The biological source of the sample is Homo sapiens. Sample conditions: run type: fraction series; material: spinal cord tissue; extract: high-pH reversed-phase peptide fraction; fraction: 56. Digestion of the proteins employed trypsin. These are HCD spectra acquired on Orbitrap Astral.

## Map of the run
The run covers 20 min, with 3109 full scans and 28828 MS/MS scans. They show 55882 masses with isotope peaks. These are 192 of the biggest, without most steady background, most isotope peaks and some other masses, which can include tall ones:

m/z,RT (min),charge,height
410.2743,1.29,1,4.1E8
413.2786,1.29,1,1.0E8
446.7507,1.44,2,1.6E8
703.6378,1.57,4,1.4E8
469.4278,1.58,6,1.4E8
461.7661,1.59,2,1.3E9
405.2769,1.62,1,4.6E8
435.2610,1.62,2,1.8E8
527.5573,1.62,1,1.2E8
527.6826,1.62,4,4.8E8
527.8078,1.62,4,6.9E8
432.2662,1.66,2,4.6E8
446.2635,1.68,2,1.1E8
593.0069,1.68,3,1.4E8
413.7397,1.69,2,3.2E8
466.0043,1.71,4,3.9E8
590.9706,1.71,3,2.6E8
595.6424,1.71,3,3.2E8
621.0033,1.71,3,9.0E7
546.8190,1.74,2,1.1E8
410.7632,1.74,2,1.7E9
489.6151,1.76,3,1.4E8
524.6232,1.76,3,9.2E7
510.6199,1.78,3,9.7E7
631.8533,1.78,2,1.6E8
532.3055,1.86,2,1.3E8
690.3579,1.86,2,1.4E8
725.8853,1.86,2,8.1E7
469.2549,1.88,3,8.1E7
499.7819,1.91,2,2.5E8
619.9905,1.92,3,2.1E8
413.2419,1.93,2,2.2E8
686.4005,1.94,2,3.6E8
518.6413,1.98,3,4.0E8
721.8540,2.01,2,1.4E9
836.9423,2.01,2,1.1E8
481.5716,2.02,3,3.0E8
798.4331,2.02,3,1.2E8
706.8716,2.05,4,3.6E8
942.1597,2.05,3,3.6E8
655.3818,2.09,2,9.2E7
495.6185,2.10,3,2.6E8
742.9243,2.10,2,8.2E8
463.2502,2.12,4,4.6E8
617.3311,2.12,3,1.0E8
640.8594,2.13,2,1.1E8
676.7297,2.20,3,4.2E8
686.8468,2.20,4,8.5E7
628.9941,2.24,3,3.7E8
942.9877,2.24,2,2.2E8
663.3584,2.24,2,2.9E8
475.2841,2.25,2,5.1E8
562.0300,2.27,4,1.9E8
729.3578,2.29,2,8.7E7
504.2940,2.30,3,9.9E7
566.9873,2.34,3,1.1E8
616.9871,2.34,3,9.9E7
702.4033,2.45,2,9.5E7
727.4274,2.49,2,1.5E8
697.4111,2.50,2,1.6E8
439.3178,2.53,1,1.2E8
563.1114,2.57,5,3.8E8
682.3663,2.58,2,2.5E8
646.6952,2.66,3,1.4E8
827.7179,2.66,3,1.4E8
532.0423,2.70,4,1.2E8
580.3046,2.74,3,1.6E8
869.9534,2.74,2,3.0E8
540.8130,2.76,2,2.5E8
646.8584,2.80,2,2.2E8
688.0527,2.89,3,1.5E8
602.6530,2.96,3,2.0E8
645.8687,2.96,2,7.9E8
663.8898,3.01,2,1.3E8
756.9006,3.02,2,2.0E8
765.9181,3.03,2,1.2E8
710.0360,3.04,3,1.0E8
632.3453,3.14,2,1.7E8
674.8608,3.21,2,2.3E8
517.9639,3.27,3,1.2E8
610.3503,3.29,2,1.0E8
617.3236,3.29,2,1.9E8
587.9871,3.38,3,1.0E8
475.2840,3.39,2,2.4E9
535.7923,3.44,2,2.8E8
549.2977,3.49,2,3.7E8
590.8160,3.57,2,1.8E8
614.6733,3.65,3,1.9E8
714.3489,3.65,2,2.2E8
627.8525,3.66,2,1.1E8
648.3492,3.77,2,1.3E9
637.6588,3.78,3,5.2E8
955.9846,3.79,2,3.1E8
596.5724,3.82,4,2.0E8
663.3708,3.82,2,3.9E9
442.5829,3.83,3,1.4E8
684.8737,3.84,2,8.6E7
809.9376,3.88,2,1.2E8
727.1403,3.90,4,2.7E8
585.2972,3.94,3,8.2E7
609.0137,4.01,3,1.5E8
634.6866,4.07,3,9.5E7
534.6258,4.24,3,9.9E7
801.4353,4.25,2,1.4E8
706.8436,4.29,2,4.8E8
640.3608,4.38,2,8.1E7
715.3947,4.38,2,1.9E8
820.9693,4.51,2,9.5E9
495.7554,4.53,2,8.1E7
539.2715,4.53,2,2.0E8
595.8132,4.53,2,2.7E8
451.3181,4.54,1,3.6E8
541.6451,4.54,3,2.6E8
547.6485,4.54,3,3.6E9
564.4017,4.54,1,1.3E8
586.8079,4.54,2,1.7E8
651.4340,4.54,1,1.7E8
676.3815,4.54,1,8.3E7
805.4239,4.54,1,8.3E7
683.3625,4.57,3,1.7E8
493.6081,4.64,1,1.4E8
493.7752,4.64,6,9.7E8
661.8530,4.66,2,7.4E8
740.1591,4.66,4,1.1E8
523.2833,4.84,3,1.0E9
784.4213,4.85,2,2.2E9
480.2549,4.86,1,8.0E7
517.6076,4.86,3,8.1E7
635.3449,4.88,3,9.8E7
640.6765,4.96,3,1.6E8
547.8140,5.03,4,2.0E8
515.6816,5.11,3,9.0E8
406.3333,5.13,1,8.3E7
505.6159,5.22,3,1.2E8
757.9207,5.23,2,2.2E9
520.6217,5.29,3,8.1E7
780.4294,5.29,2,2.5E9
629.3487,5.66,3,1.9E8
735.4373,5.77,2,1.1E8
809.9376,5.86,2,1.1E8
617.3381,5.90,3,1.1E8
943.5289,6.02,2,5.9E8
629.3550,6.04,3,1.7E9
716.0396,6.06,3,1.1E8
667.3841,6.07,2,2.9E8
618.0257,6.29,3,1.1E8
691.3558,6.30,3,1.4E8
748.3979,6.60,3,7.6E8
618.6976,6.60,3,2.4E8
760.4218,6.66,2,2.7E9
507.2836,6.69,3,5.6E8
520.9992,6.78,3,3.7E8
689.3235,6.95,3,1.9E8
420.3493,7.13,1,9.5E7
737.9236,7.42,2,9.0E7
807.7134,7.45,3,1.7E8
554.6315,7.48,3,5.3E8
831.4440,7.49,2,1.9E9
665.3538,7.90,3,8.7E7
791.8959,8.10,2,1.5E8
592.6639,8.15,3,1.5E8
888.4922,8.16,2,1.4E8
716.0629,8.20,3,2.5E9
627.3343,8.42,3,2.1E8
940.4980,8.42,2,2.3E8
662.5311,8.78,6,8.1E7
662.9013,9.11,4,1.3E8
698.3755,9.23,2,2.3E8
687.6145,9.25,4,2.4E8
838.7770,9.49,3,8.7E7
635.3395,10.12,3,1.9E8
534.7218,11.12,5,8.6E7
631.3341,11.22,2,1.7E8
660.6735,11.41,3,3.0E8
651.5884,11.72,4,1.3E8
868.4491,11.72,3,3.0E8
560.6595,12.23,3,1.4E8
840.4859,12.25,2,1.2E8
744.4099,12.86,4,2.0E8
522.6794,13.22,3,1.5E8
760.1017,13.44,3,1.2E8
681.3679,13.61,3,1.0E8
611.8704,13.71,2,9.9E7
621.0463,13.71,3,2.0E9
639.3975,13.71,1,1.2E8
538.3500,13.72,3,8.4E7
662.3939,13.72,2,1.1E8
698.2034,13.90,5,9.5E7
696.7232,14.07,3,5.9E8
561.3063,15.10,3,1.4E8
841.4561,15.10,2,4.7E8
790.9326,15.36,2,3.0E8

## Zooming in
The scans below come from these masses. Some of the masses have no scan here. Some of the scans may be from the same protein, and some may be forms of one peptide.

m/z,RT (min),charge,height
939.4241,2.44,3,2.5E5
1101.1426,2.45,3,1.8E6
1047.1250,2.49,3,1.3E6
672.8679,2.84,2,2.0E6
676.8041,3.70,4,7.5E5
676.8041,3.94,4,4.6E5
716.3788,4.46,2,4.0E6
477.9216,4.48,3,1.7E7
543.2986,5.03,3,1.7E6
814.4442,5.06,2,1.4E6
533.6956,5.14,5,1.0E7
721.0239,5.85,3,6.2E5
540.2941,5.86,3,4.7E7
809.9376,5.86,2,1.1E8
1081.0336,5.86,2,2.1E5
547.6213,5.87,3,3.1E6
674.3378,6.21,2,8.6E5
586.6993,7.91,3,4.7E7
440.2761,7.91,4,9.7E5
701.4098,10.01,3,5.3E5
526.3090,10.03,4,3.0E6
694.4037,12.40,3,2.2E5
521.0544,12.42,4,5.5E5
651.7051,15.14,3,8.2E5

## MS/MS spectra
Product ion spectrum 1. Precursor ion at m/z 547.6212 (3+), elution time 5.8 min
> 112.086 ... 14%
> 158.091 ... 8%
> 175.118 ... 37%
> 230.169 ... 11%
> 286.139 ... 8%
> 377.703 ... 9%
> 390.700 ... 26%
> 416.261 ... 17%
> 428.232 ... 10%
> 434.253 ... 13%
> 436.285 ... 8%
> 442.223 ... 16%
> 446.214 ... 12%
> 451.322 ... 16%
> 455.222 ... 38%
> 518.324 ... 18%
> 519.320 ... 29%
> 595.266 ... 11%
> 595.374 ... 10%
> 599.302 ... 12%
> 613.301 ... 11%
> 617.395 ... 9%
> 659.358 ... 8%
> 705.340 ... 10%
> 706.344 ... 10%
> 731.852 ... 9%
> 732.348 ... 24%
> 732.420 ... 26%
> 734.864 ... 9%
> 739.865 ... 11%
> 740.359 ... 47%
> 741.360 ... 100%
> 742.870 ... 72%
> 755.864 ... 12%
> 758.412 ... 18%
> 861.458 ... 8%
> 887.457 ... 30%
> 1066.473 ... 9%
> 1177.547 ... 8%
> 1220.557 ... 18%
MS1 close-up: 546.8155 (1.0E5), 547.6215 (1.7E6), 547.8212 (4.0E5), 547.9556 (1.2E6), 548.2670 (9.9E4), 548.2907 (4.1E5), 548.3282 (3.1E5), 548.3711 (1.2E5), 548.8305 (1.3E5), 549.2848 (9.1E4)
Hits: unknown

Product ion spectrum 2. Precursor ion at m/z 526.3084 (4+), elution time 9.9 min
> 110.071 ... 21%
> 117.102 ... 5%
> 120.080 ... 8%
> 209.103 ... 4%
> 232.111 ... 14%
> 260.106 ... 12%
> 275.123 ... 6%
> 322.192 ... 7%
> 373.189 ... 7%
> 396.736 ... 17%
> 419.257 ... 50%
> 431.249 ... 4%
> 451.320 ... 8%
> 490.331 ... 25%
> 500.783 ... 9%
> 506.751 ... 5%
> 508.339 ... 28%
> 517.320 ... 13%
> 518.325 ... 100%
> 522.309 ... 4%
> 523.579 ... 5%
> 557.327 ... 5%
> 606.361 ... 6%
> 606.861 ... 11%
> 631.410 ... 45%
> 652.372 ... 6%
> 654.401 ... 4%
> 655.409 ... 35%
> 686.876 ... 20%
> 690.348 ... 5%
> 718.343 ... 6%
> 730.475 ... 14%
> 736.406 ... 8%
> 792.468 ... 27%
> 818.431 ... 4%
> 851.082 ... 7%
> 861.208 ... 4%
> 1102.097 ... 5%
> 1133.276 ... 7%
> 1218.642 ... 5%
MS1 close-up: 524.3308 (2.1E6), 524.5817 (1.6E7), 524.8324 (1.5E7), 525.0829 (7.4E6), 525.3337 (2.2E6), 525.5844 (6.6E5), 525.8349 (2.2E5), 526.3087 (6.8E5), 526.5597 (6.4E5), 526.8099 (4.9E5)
Hits:
1. [TMTpro]-NVLVC[Carbamidomethyl]VLAHHFGK[TMTpro]	confident
From: Hemoglobin subunit beta (HBB, P68871) (or a close relative)
Identified fragments:
* 518.325 = b2
* 419.257 = b1
* 631.410 = b3
* 655.409 = y3
* 508.339 = y2
* 792.468 = y4
* 490.331 = a2
* 110.071 = Imm-H
* 686.876 = y9^2+
* 396.736 = y4^2+
* 232.111 = int(VC[Carbamidomethyl]-CO)
* 730.475 = b4
* 260.106 = int(VC[Carbamidomethyl])
* 606.861 = y8^2+
* 500.783 = y6^2+
* 451.320 = y1
* 736.406 = y10^2+
* 120.080 = Imm-F
* 373.189 = int(LVC[Carbamidomethyl])
* 275.123 = int(HH)
* 557.327 = y7^2+
* 209.103 = int(AH)

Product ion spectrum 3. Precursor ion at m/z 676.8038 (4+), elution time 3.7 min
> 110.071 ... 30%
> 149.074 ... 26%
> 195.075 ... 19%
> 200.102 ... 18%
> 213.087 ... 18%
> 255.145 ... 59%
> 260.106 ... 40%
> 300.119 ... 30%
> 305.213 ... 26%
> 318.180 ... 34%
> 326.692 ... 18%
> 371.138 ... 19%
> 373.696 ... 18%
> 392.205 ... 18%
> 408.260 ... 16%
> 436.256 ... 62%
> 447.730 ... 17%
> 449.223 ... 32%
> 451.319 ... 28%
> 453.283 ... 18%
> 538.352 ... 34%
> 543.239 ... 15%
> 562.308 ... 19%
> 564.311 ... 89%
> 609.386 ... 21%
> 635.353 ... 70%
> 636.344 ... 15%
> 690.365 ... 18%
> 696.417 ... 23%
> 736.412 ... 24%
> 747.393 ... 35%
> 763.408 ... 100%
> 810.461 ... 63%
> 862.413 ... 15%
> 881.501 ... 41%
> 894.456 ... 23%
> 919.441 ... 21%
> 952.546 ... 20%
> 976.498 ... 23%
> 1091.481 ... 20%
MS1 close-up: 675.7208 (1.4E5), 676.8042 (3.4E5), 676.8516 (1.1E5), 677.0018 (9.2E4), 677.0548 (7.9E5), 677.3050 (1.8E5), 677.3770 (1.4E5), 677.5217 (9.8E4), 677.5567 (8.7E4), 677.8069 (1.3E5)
Hits:
1. [TMTpro]-MQAQMQM[Oxidation]QMQGGDGDGGALGHHV	tentative
2. [TMTpro]-MQAQMQMQM[Oxidation]QGGDGDGGALGHHV	tentative
From: Septin-2 (SEPTIN2, Q15019)
Identified fragments (top candidate):
* 763.408 = b4
* 564.311 = b2
* 635.353 = b3
* 436.256 = b1
* 255.145 = y2
* 260.106 = int(QM)
* 747.393 = y8
* 449.223 = y4
* 110.071 = Imm-H
* 305.213 = intact tag
* 894.456 = b5
* 919.441 = y10
* 1091.481 = y12
* 562.308 = y5
* 200.102 = int(QA)
* 690.365 = y7
* 392.205 = y3
* 408.260 = a1
* 862.413 = y9

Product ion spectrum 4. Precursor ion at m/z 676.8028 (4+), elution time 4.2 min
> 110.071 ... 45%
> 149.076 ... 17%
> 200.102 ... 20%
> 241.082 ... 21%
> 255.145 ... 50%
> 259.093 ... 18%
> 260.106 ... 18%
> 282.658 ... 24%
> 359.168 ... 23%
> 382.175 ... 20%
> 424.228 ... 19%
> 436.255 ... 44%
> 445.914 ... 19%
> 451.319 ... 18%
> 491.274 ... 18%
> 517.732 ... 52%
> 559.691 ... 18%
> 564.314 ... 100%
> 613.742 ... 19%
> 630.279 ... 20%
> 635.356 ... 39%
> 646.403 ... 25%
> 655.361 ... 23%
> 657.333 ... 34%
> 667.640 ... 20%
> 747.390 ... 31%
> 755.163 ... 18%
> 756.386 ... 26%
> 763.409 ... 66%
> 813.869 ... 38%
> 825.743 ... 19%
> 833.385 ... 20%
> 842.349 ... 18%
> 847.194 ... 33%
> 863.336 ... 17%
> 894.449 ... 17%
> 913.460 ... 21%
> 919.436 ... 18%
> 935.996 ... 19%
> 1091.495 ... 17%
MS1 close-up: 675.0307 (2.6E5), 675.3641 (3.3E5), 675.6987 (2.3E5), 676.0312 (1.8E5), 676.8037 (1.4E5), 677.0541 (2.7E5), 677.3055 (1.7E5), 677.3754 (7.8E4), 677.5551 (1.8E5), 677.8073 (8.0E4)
Hits:
1. [TMTpro]-MQAQMQM[Oxidation]QMQGGDGDGGALGHHV	tentative
2. [TMTpro]-MQAQMQMQM[Oxidation]QGGDGDGGALGHHV	tentative
From: Septin-2 (SEPTIN2, Q15019)
Identified fragments (top candidate):
* 564.314 = b2
* 763.409 = b4
* 517.732 = y11^2+
* 255.145 = y2
* 110.071 = Imm-H
* 436.255 = b1
* 635.356 = b3
* 747.390 = y8
* 200.102 = int(QA)
* 630.279 = y14-NH3^2+
* 919.436 = y10
* 260.106 = int(QM)
* 1091.495 = y12
* 894.449 = b5

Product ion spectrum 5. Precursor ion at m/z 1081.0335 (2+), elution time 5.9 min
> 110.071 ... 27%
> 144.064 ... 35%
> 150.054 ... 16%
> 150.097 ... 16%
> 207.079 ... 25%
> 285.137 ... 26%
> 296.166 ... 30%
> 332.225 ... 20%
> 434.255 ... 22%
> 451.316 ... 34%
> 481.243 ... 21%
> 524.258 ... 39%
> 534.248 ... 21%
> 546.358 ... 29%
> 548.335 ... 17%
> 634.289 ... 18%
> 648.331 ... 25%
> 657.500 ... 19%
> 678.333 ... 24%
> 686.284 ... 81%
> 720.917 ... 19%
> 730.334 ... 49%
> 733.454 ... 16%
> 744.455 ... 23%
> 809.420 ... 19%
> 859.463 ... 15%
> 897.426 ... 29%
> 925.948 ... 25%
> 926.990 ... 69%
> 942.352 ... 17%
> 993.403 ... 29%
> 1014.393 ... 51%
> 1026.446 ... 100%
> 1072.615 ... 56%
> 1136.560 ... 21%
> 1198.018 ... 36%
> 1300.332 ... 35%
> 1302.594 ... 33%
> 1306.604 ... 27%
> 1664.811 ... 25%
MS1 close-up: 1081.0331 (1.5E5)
Hits:
1. [TMTpro]-SSSSDEEYIYMNK[TMTpro]	fairly confident
From: Actin filament-associated protein 1-like 2 (AFAP1L2, Q8N4X5)
Identified fragments:
* 1026.446 = b7
* 451.316 = y1
* 1302.594 = b9
* 548.335 = y2-NH3
* 859.463 = y4

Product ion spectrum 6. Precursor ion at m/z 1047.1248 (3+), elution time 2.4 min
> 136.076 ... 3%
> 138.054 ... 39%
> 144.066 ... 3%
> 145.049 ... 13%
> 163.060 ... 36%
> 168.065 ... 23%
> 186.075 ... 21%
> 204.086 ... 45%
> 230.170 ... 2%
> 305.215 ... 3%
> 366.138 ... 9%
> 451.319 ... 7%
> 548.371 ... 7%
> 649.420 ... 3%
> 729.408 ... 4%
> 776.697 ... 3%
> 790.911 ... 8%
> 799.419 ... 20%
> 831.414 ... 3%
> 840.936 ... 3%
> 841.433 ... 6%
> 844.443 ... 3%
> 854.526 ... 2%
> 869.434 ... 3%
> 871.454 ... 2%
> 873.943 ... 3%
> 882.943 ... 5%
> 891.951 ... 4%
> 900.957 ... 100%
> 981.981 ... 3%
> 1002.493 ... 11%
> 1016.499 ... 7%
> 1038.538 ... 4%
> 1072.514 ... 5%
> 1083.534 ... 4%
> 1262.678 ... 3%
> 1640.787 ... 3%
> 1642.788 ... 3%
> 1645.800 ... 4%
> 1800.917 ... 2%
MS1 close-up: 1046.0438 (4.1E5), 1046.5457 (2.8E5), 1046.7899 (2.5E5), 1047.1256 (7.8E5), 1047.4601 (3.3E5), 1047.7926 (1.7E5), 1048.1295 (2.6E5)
Hits:
1. [TMTpro]-N[Glycan:HexNAc2Hex7]YTADYDK[TMTpro] as its M+1 isotope	fairly confident
From: Erlin-2 (ERLIN2, O94905) (or a close relative)
Identified fragments:
* 900.957 = Y1^2+
* 204.086 = ox HexNAc
* 138.054 = ox HexNAc fragment
* 168.065 = ox HexNAc-2H2O
* 186.075 = ox HexNAc-H2O
* 799.419 = Y0^2+
* 1002.493 = Y2^2+
* 366.138 = ox HexHexNAc
* 451.319 = y1
* 841.433 = a5
* 1083.534 = Y3^2+
* 729.408 = y3
* 144.066 = ox HexNAc fragment
* 136.076 = Imm-Y
* 869.434 = b5
* 305.215 = intact tag
* 844.443 = y4
* 776.697 = Y4^3+
* 1800.917 = Y1

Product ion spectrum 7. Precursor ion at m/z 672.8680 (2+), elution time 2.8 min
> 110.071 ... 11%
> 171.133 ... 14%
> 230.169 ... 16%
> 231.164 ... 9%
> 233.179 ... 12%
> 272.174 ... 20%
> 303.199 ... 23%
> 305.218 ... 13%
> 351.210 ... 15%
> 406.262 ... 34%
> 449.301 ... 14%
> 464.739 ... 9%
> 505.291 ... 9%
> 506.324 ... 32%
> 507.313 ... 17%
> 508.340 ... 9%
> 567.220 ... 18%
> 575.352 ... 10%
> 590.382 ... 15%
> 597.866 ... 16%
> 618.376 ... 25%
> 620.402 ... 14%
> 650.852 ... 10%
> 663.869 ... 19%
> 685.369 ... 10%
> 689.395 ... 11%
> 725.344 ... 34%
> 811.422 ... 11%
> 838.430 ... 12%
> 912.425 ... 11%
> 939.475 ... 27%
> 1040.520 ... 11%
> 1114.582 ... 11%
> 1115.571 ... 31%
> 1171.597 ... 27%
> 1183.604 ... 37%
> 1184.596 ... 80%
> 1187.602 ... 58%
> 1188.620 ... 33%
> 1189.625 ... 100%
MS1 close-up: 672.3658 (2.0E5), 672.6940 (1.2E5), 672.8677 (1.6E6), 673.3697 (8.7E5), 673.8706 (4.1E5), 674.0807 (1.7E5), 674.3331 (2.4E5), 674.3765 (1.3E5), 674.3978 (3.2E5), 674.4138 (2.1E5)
Hits: no confident match

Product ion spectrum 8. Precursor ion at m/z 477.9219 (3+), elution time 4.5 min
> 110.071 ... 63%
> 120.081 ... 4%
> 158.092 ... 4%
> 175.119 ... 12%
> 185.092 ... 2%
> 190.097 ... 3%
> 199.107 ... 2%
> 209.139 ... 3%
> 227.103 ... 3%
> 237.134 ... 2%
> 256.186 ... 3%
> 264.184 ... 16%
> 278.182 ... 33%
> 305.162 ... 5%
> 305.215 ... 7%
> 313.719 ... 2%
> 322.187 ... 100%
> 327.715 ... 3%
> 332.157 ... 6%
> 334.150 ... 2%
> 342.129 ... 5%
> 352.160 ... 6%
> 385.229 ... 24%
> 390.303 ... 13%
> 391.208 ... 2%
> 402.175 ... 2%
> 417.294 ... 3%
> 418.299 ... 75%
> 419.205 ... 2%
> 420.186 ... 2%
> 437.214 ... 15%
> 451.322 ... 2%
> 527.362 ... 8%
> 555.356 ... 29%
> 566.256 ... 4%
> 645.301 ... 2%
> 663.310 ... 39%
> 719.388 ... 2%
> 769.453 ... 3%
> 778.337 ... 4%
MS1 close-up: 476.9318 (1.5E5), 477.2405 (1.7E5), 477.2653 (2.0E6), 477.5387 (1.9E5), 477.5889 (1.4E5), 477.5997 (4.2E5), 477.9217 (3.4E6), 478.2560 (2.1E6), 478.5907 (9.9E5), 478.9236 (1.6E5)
Hits:
1. [TMTpro]-LHVDPEN[Deamidated]FR	confident
From: Hemoglobin subunit beta (HBB, P68871) (or a close relative)
Identified fragments:
* 322.187 = y2
* 418.299 = b1
* 110.071 = Imm-H
* 663.310 = y5
* 278.182 = b2^2+
* 555.356 = b2
* 385.229 = b4^2+
* 437.214 = y3
* 390.303 = a1
* 175.119 = y1
* 527.362 = a2
* 305.215 = intact tag
* 332.157 = y5^2+
* 352.160 = int(HVD)
* 342.129 = int(DPE)
* 305.162 = y2-NH3
* 566.256 = y4
* 120.081 = Imm-F
* 158.092 = y1-NH3
* 778.337 = y6
* 769.453 = b4
* 209.139 = int(HV-CO)
* 227.103 = int(PE)
* 327.715 = b3^2+
* 237.134 = int(HV)
* 199.107 = int(PE-CO)
* 420.186 = y3-NH3
* 645.301 = y5-H2O
* 419.205 = y3-H2O

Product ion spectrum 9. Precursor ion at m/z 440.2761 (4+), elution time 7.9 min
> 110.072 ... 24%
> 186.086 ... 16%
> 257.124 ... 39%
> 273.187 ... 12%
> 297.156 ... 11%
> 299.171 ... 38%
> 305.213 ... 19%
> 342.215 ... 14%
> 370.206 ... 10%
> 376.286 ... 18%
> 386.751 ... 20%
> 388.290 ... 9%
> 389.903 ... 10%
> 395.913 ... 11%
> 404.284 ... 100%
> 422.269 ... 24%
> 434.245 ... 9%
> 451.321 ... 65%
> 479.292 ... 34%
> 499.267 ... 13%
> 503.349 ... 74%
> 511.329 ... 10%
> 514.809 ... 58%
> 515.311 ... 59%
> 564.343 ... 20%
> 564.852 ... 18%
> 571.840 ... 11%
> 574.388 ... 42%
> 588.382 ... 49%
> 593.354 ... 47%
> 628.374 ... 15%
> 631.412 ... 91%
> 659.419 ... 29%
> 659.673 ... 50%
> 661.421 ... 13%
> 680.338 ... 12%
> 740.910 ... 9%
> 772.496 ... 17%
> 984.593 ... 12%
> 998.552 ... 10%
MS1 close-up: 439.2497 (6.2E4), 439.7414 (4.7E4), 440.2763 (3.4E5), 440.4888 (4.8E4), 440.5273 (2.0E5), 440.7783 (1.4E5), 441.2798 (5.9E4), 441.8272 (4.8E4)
Hits:
1. [TMTpro]-VVAGVANALAHK[TMTpro]	confident
From: Hemoglobin subunit beta (HBB, P68871) (or a close relative)
Identified fragments:
* 404.284 = b1
* 631.412 = b4
* 503.349 = b2
* 451.321 = y1
* 515.311 = y7^2+ isotope
* 514.809 = y7^2+
* 588.382 = y2
* 574.388 = b3
* 257.124 = int(ANA)
* 299.171 = int(NAL)
* 479.292 = y6^2+
* 659.419 = y3
* 422.269 = y5^2+
* 110.072 = Imm-H
* 564.343 = y8^2+
* 386.751 = y4^2+
* 305.213 = intact tag
* 376.286 = a1
* 772.496 = y4
* 186.086 = int(AN)
* 628.374 = y10^2+
* 370.206 = int(ANAL)

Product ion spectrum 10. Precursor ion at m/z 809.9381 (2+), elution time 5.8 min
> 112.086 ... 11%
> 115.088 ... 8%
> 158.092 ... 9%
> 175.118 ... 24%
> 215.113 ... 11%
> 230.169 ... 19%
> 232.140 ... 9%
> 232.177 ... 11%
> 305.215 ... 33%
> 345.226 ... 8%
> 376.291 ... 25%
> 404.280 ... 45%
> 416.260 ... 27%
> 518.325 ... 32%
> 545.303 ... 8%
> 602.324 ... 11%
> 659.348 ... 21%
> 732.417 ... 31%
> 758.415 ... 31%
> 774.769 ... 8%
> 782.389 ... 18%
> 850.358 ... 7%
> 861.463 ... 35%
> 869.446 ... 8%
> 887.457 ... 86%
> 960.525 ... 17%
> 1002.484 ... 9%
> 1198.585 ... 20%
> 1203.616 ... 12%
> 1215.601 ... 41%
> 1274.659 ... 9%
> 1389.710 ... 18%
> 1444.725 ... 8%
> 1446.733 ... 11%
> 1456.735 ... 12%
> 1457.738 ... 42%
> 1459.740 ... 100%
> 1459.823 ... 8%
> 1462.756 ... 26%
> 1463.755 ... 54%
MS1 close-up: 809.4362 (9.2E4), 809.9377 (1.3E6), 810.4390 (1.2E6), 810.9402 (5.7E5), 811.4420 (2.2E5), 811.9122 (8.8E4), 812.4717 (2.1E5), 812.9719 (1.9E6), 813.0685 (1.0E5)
Hits:
1. [TMTpro]-VNVDEVGGEALGR	confident
From: Hemoglobin subunit beta (HBB, P68871) (or a close relative)
Identified fragments:
* 887.457 = y9
* 404.280 = b1
* 1215.601 = y12
* 861.463 = b5
* 305.215 = intact tag
* 518.325 = b2
* 758.415 = y8
* 732.417 = b4
* 416.260 = y4
* 376.291 = a1
* 175.118 = y1
* 659.348 = y7
* 960.525 = b6
* 1203.616 = b9
* 602.324 = y6
* 112.086 = Imm-R-NH3
* 215.113 = y2-NH3
* 1002.484 = y10
* 158.092 = y1-NH3
* 232.140 = y2
* 1274.659 = b10
* 869.446 = y9-H2O
* 545.303 = y5
* 345.226 = y3

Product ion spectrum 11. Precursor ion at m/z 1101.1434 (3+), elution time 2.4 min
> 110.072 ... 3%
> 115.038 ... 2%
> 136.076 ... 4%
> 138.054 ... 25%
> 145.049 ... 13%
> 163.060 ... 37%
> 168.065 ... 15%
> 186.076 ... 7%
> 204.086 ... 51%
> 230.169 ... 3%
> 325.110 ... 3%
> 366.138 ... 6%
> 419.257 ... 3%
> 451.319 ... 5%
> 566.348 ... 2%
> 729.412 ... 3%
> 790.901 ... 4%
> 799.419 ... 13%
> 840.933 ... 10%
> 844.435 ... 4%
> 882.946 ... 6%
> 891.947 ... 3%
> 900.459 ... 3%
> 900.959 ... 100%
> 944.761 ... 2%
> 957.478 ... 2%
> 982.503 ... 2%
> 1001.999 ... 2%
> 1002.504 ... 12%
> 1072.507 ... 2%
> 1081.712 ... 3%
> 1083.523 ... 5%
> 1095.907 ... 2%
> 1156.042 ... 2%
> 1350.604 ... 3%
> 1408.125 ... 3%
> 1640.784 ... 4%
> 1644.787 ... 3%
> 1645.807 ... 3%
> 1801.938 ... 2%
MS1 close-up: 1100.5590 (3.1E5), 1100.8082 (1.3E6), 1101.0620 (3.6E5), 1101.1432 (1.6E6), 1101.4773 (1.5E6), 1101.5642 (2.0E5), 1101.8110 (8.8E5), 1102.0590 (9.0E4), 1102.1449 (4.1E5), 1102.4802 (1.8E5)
Hits:
1. [TMTpro]-N[Glycan:HexNAc2Hex8]YTADYDK[TMTpro] as its M+1 isotope	fairly confident
From: Erlin-2 (ERLIN2, O94905) (or a close relative)
Identified fragments:
* 900.959 = Y1^2+
* 204.086 = ox HexNAc
* 138.054 = ox HexNAc fragment
* 168.065 = ox HexNAc-2H2O
* 799.419 = Y0^2+
* 1002.504 = Y2^2+
* 186.076 = ox HexNAc-H2O
* 366.138 = ox HexHexNAc
* 451.319 = y1
* 1083.523 = Y3^2+
* 136.076 = Imm-Y
* 844.435 = y4
* 419.257 = b1
* 729.412 = y3
* 566.348 = y2

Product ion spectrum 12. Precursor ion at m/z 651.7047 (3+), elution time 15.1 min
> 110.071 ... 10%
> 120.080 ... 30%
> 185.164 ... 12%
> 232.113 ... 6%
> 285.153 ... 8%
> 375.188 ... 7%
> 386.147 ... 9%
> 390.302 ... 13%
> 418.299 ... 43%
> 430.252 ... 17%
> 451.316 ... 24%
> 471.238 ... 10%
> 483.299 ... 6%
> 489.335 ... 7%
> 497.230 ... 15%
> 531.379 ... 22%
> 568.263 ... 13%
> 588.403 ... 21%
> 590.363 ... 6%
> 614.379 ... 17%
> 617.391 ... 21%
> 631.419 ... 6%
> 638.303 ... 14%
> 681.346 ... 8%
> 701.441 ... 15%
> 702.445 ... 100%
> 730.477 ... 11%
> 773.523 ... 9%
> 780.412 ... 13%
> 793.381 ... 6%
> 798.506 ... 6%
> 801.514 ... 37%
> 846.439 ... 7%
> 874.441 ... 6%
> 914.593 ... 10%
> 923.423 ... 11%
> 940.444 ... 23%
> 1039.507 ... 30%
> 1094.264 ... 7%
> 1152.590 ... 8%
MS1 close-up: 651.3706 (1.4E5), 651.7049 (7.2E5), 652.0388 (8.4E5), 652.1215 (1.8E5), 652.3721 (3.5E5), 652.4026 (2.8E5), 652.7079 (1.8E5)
Hits:
1. [TMTpro]-LLGNVLVC[Carbamidomethyl]VLAHHFG	confident
From: Hemoglobin subunit beta (HBB, P68871) (or a close relative)
Identified fragments:
* 702.445 = b4
* 418.299 = b1
* 801.514 = b5
* 120.080 = Imm-F
* 1039.507 = y9
* 940.444 = y8
* 531.379 = b2
* 588.403 = b3
* 497.230 = y4
* 390.302 = a1
* 780.412 = y7
* 568.263 = y5
* 110.071 = Imm-H
* 914.593 = b6
* 773.523 = a5
* 681.346 = y6
* 285.153 = int(LGN)
* 1152.590 = y10

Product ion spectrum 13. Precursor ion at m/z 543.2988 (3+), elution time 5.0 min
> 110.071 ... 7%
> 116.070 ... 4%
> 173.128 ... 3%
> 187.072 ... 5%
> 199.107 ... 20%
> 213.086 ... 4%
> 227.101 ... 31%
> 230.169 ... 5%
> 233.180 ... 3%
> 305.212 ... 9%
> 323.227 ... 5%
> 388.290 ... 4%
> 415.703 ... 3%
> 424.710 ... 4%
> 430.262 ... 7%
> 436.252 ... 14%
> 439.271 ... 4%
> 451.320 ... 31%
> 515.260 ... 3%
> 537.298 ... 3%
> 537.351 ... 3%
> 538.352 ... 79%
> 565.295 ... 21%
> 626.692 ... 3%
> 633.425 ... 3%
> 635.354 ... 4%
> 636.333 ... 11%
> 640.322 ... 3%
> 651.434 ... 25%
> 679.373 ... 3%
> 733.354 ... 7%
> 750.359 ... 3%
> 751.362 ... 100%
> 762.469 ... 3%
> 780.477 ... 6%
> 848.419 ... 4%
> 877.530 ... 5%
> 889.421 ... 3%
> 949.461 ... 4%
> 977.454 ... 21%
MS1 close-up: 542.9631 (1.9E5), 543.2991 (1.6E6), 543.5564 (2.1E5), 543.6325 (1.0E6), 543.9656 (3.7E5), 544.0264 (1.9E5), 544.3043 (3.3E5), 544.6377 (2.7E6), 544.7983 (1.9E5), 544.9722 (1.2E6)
Hits:
1. [TMTpro]-MEADPELSK[TMTpro]	confident
From: U5 small nuclear ribonucleoprotein 200 kDa helicase (SNRNP200, O75643)
Identified fragments:
* 751.362 = b4
* 538.352 = y2
* 451.320 = y1
* 227.101 = int(PE)
* 651.434 = y3
* 565.295 = b2
* 977.454 = b6
* 199.107 = int(PE-CO)
* 436.252 = b1
* 636.333 = b3
* 305.212 = intact tag
* 733.354 = b4-H2O
* 430.262 = y5-H2O^2+
* 780.477 = y4
* 187.072 = int(AD)
* 877.530 = y5
* 848.419 = b5
* 213.086 = int(DP)
* 949.461 = a6
* 439.271 = y5^2+
* 537.298 = p-H2O^3+
* 762.469 = y4-H2O
* 633.425 = y3-H2O

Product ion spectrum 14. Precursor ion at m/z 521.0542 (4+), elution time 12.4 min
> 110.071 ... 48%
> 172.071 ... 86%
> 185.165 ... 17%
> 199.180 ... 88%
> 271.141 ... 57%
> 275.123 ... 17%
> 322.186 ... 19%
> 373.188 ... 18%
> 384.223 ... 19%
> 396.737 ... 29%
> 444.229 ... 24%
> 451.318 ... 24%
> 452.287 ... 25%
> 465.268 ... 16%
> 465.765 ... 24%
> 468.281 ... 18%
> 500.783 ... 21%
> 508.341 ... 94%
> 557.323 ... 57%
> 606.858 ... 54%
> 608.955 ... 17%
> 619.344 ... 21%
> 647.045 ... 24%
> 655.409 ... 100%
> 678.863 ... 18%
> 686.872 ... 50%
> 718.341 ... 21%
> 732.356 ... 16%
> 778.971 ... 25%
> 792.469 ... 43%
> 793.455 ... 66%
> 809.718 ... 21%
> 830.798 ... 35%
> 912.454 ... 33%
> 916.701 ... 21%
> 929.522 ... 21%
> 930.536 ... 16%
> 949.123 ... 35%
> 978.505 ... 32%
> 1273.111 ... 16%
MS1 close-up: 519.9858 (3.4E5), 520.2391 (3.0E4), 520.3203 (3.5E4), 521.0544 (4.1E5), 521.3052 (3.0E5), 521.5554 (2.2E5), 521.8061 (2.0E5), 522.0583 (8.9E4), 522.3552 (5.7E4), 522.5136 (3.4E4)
Compared with scan 2, this peptide measures about 21.02 Da lighter. Shared peaks include that scan's y2, y3, y4, y4^2+, y6^2+, y7^2+, y8^2+ and y9^2+.
Hits:
1. LLGNVLVC[Carbamidomethyl]VLAHHFGK[TMTpro]	confident
From: Hemoglobin subunit beta (HBB, P68871) (or a close relative)
Identified fragments:
* 655.409 = y3
* 508.341 = y2
* 199.180 = a2
* 172.071 = int(GN)
* 557.323 = y7^2+
* 271.141 = int(GNV)
* 606.858 = y8^2+
* 686.872 = y9^2+
* 110.071 = Imm-H
* 792.469 = y4
* 396.737 = y4^2+
* 451.318 = y1
* 500.783 = y6^2+
* 929.522 = y5
* 322.186 = int(LAH)
* 384.223 = int(LGNV)
* 373.188 = int(LVC[Carbamidomethyl])
* 275.123 = int(HH)
* 465.268 = y5^2+

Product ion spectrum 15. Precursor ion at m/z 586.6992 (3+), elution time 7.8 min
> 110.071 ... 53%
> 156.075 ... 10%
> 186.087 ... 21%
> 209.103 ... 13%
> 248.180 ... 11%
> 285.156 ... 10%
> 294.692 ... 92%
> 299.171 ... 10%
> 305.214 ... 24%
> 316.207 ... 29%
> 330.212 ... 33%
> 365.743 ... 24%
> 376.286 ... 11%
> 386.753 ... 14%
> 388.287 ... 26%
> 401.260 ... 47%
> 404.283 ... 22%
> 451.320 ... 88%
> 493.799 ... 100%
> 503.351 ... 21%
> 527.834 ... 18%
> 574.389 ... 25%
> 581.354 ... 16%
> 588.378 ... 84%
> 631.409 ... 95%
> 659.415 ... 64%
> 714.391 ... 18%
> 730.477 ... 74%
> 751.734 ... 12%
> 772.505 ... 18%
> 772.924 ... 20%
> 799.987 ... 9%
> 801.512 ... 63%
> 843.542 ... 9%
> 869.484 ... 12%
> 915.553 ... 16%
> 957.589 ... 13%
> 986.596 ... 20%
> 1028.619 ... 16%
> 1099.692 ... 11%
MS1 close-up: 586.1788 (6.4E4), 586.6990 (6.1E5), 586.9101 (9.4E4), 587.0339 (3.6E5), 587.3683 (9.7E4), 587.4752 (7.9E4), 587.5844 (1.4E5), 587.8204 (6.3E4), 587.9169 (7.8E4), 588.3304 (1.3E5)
The same neutral mass as scan 9, at another charge and at about the same time. Shared peaks include that scan's b2, b3, b4, y1, y2, y3, y4 and y4^2+.
Hits:
1. [TMTpro]-VVAGVANALAHK[TMTpro]	confident
From: Hemoglobin subunit beta (HBB, P68871) (or a close relative)
Identified fragments:
* 631.409 = b4
* 294.692 = y2^2+
* 451.320 = y1
* 588.378 = y2
* 730.477 = b5
* 659.415 = y3
* 801.512 = b6
* 110.071 = Imm-H
* 330.212 = y3^2+
* 574.389 = b3
* 305.214 = intact tag
* 404.283 = b1
* 186.087 = int(AN)
* 503.351 = b2
* 986.596 = b8
* 772.505 = y4
* 1028.619 = y7
* 915.553 = b7
* 386.753 = y4^2+
* 957.589 = y6
* 209.103 = int(AH)
* 376.286 = a1
* 1099.692 = b9
* 299.171 = int(NAL)
* 285.156 = int(VAN)
* 843.542 = y5

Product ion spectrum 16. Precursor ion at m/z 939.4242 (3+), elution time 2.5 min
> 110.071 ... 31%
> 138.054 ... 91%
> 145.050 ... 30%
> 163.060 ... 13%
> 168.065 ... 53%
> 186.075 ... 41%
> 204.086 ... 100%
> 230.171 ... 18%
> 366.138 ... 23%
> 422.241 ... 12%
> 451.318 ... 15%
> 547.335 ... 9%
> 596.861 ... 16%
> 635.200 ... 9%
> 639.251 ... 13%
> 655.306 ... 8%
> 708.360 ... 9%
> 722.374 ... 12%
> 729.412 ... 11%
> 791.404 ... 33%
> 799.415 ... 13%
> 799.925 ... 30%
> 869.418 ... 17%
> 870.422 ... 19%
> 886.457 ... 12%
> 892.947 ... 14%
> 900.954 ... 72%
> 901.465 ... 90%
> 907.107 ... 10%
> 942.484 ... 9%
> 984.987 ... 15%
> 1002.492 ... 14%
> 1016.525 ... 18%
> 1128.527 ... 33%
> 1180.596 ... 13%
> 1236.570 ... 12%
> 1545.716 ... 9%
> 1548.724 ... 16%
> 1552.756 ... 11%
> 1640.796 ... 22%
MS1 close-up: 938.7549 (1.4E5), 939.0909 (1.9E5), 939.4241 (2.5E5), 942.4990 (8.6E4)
Hits:
1. [TMTpro]-N[Glycan:HexNAc2Hex5]YTADYDK[TMTpro] as its M+2 isotope	fairly confident
From: Erlin-2 (ERLIN2, O94905) (or a close relative)
Identified fragments:
* 204.086 = ox HexNAc
* 138.054 = ox HexNAc fragment
* 900.954 = Y1^2+
* 168.065 = ox HexNAc-2H2O
* 186.075 = ox HexNAc-H2O
* 366.138 = ox HexHexNAc
* 870.422 = b5 isotope
* 1016.525 = y6
* 869.418 = b5
* 451.318 = y1
* 1002.492 = Y2^2+
* 799.415 = Y0^2+
* 729.412 = y3

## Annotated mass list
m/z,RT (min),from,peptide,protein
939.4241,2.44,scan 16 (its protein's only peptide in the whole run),[TMTpro]-N[Glycan:HexNAc2Hex5]YTADYDK[TMTpro] as its M+2 isotope,ERLIN2 (or a close relative) (rests on one peptide)
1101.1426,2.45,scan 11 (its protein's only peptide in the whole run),[TMTpro]-N[Glycan:HexNAc2Hex8]YTADYDK[TMTpro] as its M+1 isotope,ERLIN2 (or a close relative) (rests on one peptide)
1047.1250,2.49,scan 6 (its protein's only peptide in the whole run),[TMTpro]-N[Glycan:HexNAc2Hex7]YTADYDK[TMTpro] as its M+1 isotope,ERLIN2 (or a close relative) (rests on one peptide)
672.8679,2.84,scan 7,unknown,-
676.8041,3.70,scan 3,[TMTpro]-MQAQMQM[Oxidation]QMQGGDGDGGALGHHV (site uncertain),SEPTIN2
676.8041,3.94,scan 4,[TMTpro]-MQAQMQM[Oxidation]QMQGGDGDGGALGHHV (site uncertain),SEPTIN2
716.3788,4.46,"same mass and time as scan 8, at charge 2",[TMTpro]-LHVDPEN[Deamidated]FR,HBB (or a close relative)
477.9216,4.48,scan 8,[TMTpro]-LHVDPEN[Deamidated]FR,HBB (or a close relative)
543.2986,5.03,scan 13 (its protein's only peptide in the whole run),[TMTpro]-MEADPELSK[TMTpro],SNRNP200 (rests on one peptide)
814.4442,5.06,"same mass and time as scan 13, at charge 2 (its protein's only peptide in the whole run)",[TMTpro]-MEADPELSK[TMTpro],SNRNP200 (rests on one peptide)
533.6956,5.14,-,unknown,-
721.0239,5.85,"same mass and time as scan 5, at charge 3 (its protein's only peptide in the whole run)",[TMTpro]-SSSSDEEYIYMNK[TMTpro],AFAP1L2 (rests on one peptide)
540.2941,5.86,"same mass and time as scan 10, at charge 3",[TMTpro]-VNVDEVGGEALGR,HBB (or a close relative)
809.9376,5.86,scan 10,[TMTpro]-VNVDEVGGEALGR,HBB (or a close relative)
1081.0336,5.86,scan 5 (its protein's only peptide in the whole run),[TMTpro]-SSSSDEEYIYMNK[TMTpro],AFAP1L2 (rests on one peptide)
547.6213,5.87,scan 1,unknown,-
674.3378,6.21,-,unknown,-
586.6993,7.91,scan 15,[TMTpro]-VVAGVANALAHK[TMTpro],HBB (or a close relative)
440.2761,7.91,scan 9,[TMTpro]-VVAGVANALAHK[TMTpro],HBB (or a close relative)
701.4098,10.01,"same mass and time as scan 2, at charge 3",[TMTpro]-NVLVC[Carbamidomethyl]VLAHHFGK[TMTpro],HBB (or a close relative)
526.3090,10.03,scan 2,[TMTpro]-NVLVC[Carbamidomethyl]VLAHHFGK[TMTpro],HBB (or a close relative)
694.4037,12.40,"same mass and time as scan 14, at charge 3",LLGNVLVC[Carbamidomethyl]VLAHHFGK[TMTpro],HBB (or a close relative)
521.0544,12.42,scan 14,LLGNVLVC[Carbamidomethyl]VLAHHFGK[TMTpro],HBB (or a close relative)
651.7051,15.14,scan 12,[TMTpro]-LLGNVLVC[Carbamidomethyl]VLAHHFG,HBB (or a close relative)

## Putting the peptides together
- Scans 2, 8, 9, 10, 12, 14 and 15: 6 peptides of Hemoglobin subunit beta (HBB, P68871). These scans cover residues 19-31, 97-121 and 134-145 of its 147 residues. 2 of the peptides could also come from a close relative.